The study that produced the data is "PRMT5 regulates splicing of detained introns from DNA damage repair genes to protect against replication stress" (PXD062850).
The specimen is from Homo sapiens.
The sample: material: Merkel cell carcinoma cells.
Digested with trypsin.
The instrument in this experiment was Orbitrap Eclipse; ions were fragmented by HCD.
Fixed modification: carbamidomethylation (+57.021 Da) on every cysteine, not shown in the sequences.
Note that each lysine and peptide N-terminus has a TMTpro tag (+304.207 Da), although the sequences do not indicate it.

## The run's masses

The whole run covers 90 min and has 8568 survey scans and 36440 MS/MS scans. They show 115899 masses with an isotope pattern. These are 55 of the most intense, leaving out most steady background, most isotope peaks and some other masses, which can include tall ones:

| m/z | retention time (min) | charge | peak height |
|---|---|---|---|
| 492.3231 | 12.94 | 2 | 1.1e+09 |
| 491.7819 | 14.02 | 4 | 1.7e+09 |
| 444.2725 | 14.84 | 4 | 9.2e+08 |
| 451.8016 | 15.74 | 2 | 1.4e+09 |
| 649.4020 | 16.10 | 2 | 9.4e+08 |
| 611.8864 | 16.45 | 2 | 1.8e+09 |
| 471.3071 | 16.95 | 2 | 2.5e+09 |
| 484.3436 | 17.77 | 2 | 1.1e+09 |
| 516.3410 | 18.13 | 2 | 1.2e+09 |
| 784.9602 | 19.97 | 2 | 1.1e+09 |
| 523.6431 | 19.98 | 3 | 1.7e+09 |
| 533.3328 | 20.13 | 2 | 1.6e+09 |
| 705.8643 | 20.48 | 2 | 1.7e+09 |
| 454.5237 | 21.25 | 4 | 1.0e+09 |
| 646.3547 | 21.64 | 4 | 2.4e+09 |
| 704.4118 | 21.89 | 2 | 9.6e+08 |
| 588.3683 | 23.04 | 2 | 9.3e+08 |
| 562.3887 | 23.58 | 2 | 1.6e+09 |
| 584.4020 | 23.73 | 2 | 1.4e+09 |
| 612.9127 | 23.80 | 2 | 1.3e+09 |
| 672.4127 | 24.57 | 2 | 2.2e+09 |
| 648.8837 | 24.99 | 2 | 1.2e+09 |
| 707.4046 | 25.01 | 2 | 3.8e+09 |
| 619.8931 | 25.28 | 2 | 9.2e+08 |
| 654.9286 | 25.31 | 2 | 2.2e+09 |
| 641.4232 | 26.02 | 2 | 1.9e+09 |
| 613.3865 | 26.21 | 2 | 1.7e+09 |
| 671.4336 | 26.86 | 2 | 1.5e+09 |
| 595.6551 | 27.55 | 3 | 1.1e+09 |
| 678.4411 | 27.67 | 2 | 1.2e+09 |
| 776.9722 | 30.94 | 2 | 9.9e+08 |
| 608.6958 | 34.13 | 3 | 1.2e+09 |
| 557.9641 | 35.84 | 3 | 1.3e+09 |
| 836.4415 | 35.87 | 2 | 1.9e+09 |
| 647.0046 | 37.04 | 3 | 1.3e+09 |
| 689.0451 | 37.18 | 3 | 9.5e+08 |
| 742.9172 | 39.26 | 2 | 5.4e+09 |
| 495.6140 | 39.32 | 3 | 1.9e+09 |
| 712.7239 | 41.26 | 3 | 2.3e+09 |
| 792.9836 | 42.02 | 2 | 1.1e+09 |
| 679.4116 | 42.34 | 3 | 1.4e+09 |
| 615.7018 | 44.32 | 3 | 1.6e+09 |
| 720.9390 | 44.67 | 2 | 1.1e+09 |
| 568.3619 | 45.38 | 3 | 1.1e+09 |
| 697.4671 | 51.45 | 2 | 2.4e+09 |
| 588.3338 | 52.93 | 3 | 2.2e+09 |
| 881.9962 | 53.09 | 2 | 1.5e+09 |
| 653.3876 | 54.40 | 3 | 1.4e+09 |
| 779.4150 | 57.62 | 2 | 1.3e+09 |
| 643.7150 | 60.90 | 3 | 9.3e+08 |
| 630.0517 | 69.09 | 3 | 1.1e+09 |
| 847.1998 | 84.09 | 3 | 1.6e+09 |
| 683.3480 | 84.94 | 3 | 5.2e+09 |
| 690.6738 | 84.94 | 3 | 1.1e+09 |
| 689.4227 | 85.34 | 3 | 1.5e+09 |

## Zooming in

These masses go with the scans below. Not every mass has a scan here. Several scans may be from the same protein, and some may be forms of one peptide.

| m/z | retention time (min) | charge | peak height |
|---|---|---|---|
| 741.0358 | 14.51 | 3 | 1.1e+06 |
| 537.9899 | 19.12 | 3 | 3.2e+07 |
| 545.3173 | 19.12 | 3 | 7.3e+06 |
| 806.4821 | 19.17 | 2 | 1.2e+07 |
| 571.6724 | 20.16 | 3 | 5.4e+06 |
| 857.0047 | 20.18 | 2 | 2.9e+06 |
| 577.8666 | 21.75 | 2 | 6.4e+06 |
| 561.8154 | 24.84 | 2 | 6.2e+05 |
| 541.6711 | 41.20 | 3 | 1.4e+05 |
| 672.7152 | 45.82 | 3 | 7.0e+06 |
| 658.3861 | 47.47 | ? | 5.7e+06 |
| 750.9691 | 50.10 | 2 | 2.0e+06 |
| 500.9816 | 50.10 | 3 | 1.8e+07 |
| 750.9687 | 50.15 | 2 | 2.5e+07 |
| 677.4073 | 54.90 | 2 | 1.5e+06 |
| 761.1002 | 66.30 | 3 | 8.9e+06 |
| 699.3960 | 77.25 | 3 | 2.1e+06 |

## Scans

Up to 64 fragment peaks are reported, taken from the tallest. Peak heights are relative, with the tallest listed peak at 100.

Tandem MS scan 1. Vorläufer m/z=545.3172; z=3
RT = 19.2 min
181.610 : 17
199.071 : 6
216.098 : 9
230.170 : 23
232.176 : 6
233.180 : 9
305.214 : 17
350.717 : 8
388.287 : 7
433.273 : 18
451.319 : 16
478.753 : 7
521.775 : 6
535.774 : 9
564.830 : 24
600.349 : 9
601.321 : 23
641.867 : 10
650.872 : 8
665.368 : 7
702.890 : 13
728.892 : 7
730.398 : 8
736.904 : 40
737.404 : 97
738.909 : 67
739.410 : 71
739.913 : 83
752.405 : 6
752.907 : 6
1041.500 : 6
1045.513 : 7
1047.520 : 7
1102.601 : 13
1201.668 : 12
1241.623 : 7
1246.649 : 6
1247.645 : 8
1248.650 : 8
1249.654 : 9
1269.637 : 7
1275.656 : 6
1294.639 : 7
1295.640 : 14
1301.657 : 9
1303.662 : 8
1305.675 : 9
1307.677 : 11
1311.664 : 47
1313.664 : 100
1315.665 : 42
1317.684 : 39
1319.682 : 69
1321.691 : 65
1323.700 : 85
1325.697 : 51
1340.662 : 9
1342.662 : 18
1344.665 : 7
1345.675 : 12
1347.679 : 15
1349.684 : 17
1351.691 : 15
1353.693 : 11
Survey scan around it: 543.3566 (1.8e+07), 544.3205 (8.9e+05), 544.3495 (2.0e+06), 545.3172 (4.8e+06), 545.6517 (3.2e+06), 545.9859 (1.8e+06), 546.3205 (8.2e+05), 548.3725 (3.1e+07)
Fragment ions: none
Suggested sequence: no confident match

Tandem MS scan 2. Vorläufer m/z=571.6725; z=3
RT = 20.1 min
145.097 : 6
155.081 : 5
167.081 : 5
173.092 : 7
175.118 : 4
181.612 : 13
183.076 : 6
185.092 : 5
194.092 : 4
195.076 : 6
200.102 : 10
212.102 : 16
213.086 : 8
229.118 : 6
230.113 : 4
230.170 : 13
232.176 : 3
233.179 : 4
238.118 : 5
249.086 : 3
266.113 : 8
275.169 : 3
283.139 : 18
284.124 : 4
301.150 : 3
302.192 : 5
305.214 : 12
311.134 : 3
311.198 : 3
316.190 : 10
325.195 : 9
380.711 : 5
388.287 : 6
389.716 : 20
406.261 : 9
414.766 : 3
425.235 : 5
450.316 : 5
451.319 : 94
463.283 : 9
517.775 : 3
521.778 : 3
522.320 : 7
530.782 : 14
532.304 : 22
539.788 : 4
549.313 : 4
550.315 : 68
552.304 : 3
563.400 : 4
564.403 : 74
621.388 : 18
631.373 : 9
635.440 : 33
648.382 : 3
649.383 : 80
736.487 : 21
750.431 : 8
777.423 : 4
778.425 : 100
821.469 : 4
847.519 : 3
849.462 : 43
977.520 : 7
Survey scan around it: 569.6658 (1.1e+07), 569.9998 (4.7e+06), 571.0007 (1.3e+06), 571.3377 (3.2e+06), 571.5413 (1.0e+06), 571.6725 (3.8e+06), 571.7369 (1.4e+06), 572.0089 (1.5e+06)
Fragment ions: 451.32 is y1 +K | 564.40 is y2 +L | 635.44 is y3 +A | 736.49 is y4 +T | 406.26 is b1 +T | 463.28 is b2 +G | 550.32 is b3 +S | 649.38 is b4 +V | 778.43 is b5 +E | 849.46 is b6 +A | 977.52 is b7 +Q | 847.52 is y5-NH3 | 532.30 is b3-H2O | 631.37 is b4-H2O | 522.32 is a3 | 621.39 is a4 | 750.43 is a5 | 821.47 is a6 | 145.10 is int(TA-CO) | 155.08 is int(TA-H2O) | 173.09 is int(TA) | 200.10 is int(AQ) | 212.10 is int(QT-H2O) | 229.12 is int(VE) | 230.11 is int(QT) | 283.14 is int(AQT-H2O) | 301.15 is int(AQT) | 305.21 is intact tag
Suggested sequence: TGSVEAQTALK (0.99)
Protein: Synaptotagmin-13 (SYT13, Q7L8C5)

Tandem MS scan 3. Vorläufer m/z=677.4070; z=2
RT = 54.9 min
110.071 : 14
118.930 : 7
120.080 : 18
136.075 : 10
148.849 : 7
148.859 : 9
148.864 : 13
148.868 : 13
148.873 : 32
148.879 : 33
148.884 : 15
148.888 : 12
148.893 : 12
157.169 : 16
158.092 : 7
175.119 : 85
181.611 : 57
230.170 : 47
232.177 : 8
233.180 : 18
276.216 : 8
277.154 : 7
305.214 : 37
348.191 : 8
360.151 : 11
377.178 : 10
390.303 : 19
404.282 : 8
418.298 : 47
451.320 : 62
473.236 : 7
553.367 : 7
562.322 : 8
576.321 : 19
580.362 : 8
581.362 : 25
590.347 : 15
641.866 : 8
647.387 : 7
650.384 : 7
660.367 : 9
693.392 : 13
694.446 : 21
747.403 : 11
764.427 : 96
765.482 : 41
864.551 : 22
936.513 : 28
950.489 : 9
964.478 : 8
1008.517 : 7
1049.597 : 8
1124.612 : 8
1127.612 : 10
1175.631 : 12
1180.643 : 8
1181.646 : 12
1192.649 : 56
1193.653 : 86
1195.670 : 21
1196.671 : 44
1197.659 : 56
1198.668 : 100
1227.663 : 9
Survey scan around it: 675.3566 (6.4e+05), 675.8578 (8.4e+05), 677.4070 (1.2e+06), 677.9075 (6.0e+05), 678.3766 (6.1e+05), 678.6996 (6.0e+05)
Fragment ions: 175.12 is y1 +R | 377.18 is y3 +SD | 660.37 is y6 +AVL | 936.51 is y8 +YL | 418.30 is b1 +L | 581.36 is b2 +Y | 694.45 is b3 +L | 765.48 is b4 +A | 864.55 is b5 +V | 158.09 is y1-NH3 | 360.15 is y3-NH3 | 473.24 is y4-NH3 | 390.30 is a1 | 553.37 is a2 | 348.19 is int(YLA) | 136.08 is Y immonium | 305.21 is intact tag
Suggested sequence: LYLAVLSDR (0.99)
Protein: F-box/LRR-repeat protein 18 (FBXL18, Q96ME1)

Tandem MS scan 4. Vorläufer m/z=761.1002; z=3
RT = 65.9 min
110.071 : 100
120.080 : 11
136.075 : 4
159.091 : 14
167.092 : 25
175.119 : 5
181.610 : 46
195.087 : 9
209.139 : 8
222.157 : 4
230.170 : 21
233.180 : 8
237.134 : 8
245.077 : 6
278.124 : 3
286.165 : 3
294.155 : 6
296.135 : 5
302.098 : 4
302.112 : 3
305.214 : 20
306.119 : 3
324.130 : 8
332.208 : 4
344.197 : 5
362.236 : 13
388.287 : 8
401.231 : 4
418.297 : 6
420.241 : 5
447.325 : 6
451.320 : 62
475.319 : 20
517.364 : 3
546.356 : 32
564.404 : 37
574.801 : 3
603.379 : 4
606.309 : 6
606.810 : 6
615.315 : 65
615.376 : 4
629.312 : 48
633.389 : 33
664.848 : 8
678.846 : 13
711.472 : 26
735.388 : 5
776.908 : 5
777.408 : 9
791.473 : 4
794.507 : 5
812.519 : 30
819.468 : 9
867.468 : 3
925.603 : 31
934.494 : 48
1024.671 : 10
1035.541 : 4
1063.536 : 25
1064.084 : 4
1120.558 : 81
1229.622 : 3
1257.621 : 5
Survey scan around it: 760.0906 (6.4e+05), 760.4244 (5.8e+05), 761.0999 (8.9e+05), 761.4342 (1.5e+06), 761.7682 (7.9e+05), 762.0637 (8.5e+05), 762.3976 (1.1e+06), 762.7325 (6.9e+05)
Fragment ions: 451.32 is y1 +K | 564.40 is y2 +L | 711.47 is y3 +F | 812.52 is y4 +T | 925.60 is y5 +L | 1024.67 is y6 +V | 362.24 is b1 +G | 475.32 is b2 +L | 546.36 is b3 +A | 633.39 is b4 +S | 819.47 is b5 +W | 934.49 is b6 +D | 1063.54 is b7 +E | 1120.56 is b8 +G | 1257.62 is b9 +H | 629.31 is b9++ | 678.85 is b10++ +V | 735.39 is b11++ +L | 794.51 is y4-H2O | 615.38 is b4-H2O | 776.91 is b12-H2O++ | 447.33 is a2 | 791.47 is a5 | 1035.54 is a7 | 1229.62 is a9 | 167.09 is int(GH-CO) | 195.09 is int(GH) | 209.14 is int(HV-CO) | 237.13 is int(HV) | 245.08 is int(DE) | 294.16 is int(GHV) | 302.10 is int(DEG) | 302.11 is int(WD) | 306.12 is int(EGH-H2O) | 324.13 is int(EGH) | 110.07 is H immonium | 120.08 is F immonium | 159.09 is W immonium | 305.21 is intact tag | 777.41 is b12-H2O++ M+1
Suggested sequence: GLASWDEGHVLTFLK (0.99)
Protein: Sulfhydryl oxidase 2 (QSOX2, Q6ZRP7)

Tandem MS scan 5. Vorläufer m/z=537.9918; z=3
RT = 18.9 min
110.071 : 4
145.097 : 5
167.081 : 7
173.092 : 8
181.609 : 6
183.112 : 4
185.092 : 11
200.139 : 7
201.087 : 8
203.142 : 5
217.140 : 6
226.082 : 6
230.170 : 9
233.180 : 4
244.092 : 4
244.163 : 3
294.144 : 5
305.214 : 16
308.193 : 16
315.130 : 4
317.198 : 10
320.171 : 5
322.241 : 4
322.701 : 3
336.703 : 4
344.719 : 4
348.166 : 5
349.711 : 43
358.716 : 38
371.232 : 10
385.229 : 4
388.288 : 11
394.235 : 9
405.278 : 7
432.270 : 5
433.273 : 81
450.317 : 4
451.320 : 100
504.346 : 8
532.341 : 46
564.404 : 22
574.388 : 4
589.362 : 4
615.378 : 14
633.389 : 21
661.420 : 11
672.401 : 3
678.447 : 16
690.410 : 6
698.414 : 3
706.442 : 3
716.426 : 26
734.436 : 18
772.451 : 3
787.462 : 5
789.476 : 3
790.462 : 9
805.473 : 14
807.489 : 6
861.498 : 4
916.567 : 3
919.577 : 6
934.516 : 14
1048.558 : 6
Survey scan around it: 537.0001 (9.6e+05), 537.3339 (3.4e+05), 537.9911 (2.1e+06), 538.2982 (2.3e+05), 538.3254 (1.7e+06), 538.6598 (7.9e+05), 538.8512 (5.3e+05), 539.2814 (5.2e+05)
Fragment ions: 451.32 is y1 +K | 564.40 is y2 +L | 678.45 is y3 +N | 807.49 is y4 +E | 433.27 is b1 +Q | 532.34 is b2 +V | 633.39 is b3 +T | 734.44 is b4 +T | 805.47 is b5 +A | 934.52 is b6 +E | 1048.56 is b7 +N | 661.42 is y3-NH3 | 789.48 is y4-H2O | 790.46 is y4-NH3 | 861.50 is y5-NH3 | 615.38 is b3-H2O | 716.43 is b4-H2O | 787.46 is b5-H2O | 405.28 is a1 | 504.35 is a2 | 706.44 is a4 | 145.10 is int(TA-CO) | 173.09 is int(TA) | 201.09 is int(AE) | 226.08 is int(EN-H2O) | 244.09 is int(EN) | 315.13 is int(AEN) | 305.21 is intact tag
Suggested sequence: QVTTAENLK (0.99)
Protein: Origin recognition complex subunit 5 (ORC5, O43913)

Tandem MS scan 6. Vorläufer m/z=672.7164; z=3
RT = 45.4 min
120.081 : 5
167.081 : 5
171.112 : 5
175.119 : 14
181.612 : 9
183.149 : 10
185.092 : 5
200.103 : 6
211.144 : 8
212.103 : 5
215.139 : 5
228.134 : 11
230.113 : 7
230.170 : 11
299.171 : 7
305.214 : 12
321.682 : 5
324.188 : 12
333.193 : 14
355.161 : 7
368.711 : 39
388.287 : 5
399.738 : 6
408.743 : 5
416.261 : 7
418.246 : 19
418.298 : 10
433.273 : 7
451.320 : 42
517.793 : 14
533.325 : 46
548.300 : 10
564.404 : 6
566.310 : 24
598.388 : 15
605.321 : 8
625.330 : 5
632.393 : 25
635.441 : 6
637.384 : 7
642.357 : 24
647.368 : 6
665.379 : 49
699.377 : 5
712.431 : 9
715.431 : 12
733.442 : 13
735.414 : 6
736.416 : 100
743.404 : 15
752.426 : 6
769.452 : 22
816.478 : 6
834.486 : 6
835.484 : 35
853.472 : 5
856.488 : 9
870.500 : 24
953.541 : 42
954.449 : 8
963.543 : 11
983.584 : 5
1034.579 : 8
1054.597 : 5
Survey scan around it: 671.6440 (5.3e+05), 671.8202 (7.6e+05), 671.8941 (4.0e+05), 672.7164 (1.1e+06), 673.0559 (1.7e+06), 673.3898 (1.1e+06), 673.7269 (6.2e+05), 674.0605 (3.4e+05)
Fragment ions: 175.12 is y1 +R | 416.26 is y3 +QL | 642.36 is y5 +PE | 321.68 is y5++ | 743.40 is y6 +T | 856.49 is y7 +L | 953.54 is y8 +P | 1054.60 is y9 +T | 418.30 is b1 +L | 533.33 is b2 +D | 632.39 is b3 +V | 733.44 is b4 +T | 834.49 is b5 +T | 625.33 is y5-NH3 | 715.43 is b4-H2O | 816.48 is b5-H2O | 355.16 is int(PEQ) | 305.21 is intact tag
Suggested sequence: LDVTTQTPLTPEQLR (0.99)
Protein: Alanine--tRNA ligase, mitochondrial (AARS2, Q5JTZ9)

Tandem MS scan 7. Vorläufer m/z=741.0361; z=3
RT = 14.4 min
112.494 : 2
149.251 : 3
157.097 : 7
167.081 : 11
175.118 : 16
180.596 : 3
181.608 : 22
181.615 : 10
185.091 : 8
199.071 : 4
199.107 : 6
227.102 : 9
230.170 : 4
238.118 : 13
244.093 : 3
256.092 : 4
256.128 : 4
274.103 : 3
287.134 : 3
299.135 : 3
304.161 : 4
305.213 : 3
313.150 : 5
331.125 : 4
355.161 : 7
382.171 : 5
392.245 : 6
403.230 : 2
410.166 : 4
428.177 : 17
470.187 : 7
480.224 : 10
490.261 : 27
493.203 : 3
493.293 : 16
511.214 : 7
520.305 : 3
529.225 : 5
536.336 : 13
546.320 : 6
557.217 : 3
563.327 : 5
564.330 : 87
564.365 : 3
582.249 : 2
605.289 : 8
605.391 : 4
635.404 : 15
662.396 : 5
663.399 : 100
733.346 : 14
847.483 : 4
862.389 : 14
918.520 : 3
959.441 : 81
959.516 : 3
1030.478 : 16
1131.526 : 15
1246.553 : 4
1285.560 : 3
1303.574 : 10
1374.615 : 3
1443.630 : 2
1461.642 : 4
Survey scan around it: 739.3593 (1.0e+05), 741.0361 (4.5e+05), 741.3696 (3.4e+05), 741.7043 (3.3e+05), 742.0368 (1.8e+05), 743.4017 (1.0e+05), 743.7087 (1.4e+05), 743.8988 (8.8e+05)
Fragment ions: 175.12 is y1 +R | 304.16 is y2 +E | 403.23 is y3 +V | 490.26 is y4 +S | 605.29 is y5 +D | 733.35 is y6 +Q | 862.39 is y7 +E | 959.44 is y8 +P | 480.22 is y8++ | 1030.48 is y9 +A | 1131.53 is y10 +T | 1246.55 is y11 +D | 1303.57 is y12 +G | 1374.62 is y13 +A | 1461.64 is y14 +S | 392.25 is b1 +S | 493.29 is b2 +T | 564.33 is b3 +A | 663.40 is b4 +V | 847.48 is b6 +PS | 918.52 is b7 +A | 287.13 is y2-NH3 | 1285.56 is y12-H2O | 1443.63 is y14-H2O | 546.32 is b3-H2O | 536.34 is a3 | 635.40 is a4 | 157.10 is int(PS-CO) | 167.08 is int(PS-H2O) | 185.09 is int(PS) | 199.11 is int(PE-CO) | 227.10 is int(PE) | 238.12 is int(PSA-H2O) | 244.09 is int(QD) | 256.09 is int(GDT-H2O) | 256.13 is int(PSA) | 274.10 is int(GDT) | 313.15 is int(PSAG) | 331.13 is int(QDS) | 355.16 is int(PEQ) | 428.18 is int(PSAGD) | 470.19 is int(PEQD) | 529.23 is int(PSAGDT) | 557.22 is int(PEQDS) | 305.21 is intact tag
Suggested sequence: STAVPSAGDTAPEQDSVER (0.99)
Protein: Chromosome transmission fidelity protein 18 homolog (CHTF18, Q8WVB6)

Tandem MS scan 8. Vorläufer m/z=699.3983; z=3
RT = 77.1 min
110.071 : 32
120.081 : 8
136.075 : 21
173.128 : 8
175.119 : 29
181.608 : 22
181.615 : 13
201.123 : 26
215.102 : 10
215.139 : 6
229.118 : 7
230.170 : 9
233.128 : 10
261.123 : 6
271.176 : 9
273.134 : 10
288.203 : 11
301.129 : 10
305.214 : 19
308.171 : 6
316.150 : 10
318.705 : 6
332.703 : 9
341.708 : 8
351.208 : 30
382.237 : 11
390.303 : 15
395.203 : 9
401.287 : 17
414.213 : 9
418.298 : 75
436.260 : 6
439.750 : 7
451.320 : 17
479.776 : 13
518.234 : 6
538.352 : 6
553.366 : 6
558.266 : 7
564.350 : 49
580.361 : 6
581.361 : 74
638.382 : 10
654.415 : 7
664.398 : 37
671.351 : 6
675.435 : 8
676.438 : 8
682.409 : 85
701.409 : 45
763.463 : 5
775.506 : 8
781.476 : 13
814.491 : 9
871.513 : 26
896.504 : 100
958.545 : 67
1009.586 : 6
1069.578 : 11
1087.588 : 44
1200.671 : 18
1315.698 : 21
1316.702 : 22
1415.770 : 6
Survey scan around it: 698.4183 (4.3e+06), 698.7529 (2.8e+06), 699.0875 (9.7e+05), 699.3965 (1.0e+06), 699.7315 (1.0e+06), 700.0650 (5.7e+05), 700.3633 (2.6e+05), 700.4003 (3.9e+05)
Fragment ions: 175.12 is y1 +R | 288.20 is y2 +L | 401.29 is y3 +L | 564.35 is y4 +Y | 701.41 is y5 +H | 351.21 is y5++ | 814.49 is y6 +L | 871.51 is y7 +G | 436.26 is y7++ | 958.55 is y8 +S | 479.78 is y8++ | 1087.59 is y9 +E | 1200.67 is y10 +L | 1315.70 is y11 +D | 418.30 is b1 +L | 581.36 is b2 +Y | 682.41 is b3 +T | 781.48 is b4 +V | 896.50 is b5 +D | 1009.59 is b6 +L | 271.18 is y2-NH3 | 1069.58 is y9-H2O | 664.40 is b3-H2O | 763.46 is b4-H2O | 390.30 is a1 | 553.37 is a2 | 654.42 is a3 | 173.13 is int(TV-CO) | 201.12 is int(TV) | 215.10 is int(VD) | 229.12 is int(DL) | 273.13 is int(HY-CO) | 301.13 is int(HY) | 308.17 is int(GLH) | 316.15 is int(TVD) | 395.20 is int(SGLH) | 414.21 is int(LHY) | 110.07 is H immonium | 136.08 is Y immonium | 305.21 is intact tag | 1316.70 is y11 M+1
Suggested sequence: LYTVDLESGLHYLLR (0.99)
Protein: Sulfhydryl oxidase 2 (QSOX2, Q6ZRP7)

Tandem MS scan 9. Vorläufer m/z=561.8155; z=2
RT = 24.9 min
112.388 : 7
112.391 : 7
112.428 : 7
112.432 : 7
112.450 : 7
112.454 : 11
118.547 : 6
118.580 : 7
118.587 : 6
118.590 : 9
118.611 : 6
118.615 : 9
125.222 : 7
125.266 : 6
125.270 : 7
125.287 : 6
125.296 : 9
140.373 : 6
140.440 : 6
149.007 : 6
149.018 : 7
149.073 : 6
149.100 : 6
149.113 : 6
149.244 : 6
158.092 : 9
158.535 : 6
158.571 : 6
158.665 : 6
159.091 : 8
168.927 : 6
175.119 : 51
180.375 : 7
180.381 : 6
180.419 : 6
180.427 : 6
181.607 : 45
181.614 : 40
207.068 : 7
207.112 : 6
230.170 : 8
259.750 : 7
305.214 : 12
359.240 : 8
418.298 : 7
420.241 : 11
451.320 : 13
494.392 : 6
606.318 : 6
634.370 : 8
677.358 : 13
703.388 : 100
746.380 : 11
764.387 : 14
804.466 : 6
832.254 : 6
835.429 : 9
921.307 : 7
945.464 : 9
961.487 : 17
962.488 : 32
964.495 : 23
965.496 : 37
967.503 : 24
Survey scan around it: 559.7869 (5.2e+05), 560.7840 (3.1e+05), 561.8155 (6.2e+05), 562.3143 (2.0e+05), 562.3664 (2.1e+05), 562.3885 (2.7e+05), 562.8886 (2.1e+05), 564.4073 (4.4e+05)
Fragment ions: 175.12 is y1 +R | 359.24 is y3 +AI | 703.39 is y6 +WAS | 420.24 is b1 +D | 606.32 is b2 +W | 677.36 is b3 +A | 764.39 is b4 +S | 835.43 is b5 +A | 158.09 is y1-NH3 | 746.38 is b4-H2O | 159.09 is W immonium | 305.21 is intact tag
Suggested sequence: DWASAIR (0.95)
Protein: Sulfhydryl oxidase 2 (QSOX2, Q6ZRP7)

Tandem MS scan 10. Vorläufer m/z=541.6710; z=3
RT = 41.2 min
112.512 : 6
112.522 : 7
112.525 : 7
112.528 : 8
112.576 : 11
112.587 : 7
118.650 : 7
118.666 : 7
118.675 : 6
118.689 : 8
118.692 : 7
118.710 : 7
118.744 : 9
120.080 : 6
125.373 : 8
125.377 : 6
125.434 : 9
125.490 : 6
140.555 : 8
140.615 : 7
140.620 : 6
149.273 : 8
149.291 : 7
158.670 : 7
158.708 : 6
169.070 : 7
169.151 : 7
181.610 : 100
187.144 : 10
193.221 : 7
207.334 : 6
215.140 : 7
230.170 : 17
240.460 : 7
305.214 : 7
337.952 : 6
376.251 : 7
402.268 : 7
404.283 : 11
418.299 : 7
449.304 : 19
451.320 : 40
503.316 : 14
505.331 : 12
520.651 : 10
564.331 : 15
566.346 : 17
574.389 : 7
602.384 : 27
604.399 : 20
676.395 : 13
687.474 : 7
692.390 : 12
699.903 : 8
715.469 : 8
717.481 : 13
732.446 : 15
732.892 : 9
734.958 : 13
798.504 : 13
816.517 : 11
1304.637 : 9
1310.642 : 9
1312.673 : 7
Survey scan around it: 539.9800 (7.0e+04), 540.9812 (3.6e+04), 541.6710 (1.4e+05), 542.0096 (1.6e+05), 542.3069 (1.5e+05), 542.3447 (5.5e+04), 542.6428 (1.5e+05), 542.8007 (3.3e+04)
Fragment ions: none
Suggested sequence: unknown

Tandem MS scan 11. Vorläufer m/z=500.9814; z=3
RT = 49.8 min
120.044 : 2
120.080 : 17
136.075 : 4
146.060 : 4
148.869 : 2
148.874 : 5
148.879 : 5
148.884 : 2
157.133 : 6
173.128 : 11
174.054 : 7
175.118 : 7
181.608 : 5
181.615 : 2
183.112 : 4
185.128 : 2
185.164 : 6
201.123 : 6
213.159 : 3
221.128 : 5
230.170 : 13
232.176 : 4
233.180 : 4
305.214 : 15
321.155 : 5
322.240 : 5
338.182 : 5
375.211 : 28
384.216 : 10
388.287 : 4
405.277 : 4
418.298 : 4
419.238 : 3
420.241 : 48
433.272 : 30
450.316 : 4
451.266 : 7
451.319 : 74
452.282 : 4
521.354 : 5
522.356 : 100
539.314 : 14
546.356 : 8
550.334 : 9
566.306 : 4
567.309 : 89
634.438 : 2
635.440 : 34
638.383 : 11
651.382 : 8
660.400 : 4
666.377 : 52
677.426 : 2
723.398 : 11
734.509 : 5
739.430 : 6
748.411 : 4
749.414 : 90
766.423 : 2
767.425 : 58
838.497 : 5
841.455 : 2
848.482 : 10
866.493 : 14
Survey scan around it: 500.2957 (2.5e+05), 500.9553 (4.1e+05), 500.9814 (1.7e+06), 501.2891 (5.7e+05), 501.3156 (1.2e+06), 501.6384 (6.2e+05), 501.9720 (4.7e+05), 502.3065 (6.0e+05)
Fragment ions: 451.32 is y1 +K | 522.36 is y2 +A | 635.44 is y3 +L | 734.51 is y4 +V | 420.24 is b1 +D | 567.31 is b2 +F | 666.38 is b3 +V | 767.43 is b4 +T | 866.49 is b5 +V | 749.41 is b4-H2O | 848.48 is b5-H2O | 539.31 is a2 | 638.38 is a3 | 739.43 is a4 | 838.50 is a5 | 157.13 is int(LA-CO) | 173.13 is int(VT-CO) | 183.11 is int(VT-H2O) | 185.13 is int(LA) | 185.16 is int(VL-CO) | 201.12 is int(VT) | 213.16 is int(VL) | 120.08 is F immonium | 305.21 is intact tag
Suggested sequence: DFVTVLAK (0.99)
Protein: Sulfhydryl oxidase 2 (QSOX2, Q6ZRP7)

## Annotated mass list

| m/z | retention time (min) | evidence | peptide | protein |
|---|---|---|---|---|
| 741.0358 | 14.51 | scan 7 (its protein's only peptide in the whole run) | STAVPSAGDTAPEQDSVER | CHTF18 (rests on one peptide) |
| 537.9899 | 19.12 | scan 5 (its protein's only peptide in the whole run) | QVTTAENLK | ORC5 (rests on one peptide) |
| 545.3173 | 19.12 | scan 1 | no label | - |
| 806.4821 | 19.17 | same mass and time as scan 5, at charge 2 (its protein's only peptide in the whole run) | QVTTAENLK | ORC5 (rests on one peptide) |
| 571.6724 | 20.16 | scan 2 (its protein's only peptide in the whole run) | TGSVEAQTALK | SYT13 (rests on one peptide) |
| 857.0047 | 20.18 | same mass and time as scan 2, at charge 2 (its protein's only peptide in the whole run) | TGSVEAQTALK | SYT13 (rests on one peptide) |
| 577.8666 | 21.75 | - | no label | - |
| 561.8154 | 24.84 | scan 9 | DWASAIR | QSOX2 |
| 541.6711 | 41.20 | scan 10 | no label | - |
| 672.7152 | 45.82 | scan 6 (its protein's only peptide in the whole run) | LDVTTQTPLTPEQLR | AARS2 (rests on one peptide) |
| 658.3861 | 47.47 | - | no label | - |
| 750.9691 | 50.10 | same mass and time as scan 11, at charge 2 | DFVTVLAK | QSOX2 |
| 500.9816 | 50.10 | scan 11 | DFVTVLAK | QSOX2 |
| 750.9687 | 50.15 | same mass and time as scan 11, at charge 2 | DFVTVLAK | QSOX2 |
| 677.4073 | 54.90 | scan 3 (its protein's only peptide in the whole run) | LYLAVLSDR | FBXL18 (rests on one peptide) |
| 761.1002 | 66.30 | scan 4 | GLASWDEGHVLTFLK | QSOX2 |
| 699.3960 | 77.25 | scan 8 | LYTVDLESGLHYLLR | QSOX2 |

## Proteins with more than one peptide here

- Scans 4, 8, 9 and 11: 4 peptides of Sulfhydryl oxidase 2 (QSOX2, Q6ZRP7). These scans cover residues 110-116, 322-336, 355-362 and 545-559 of its 698 residues.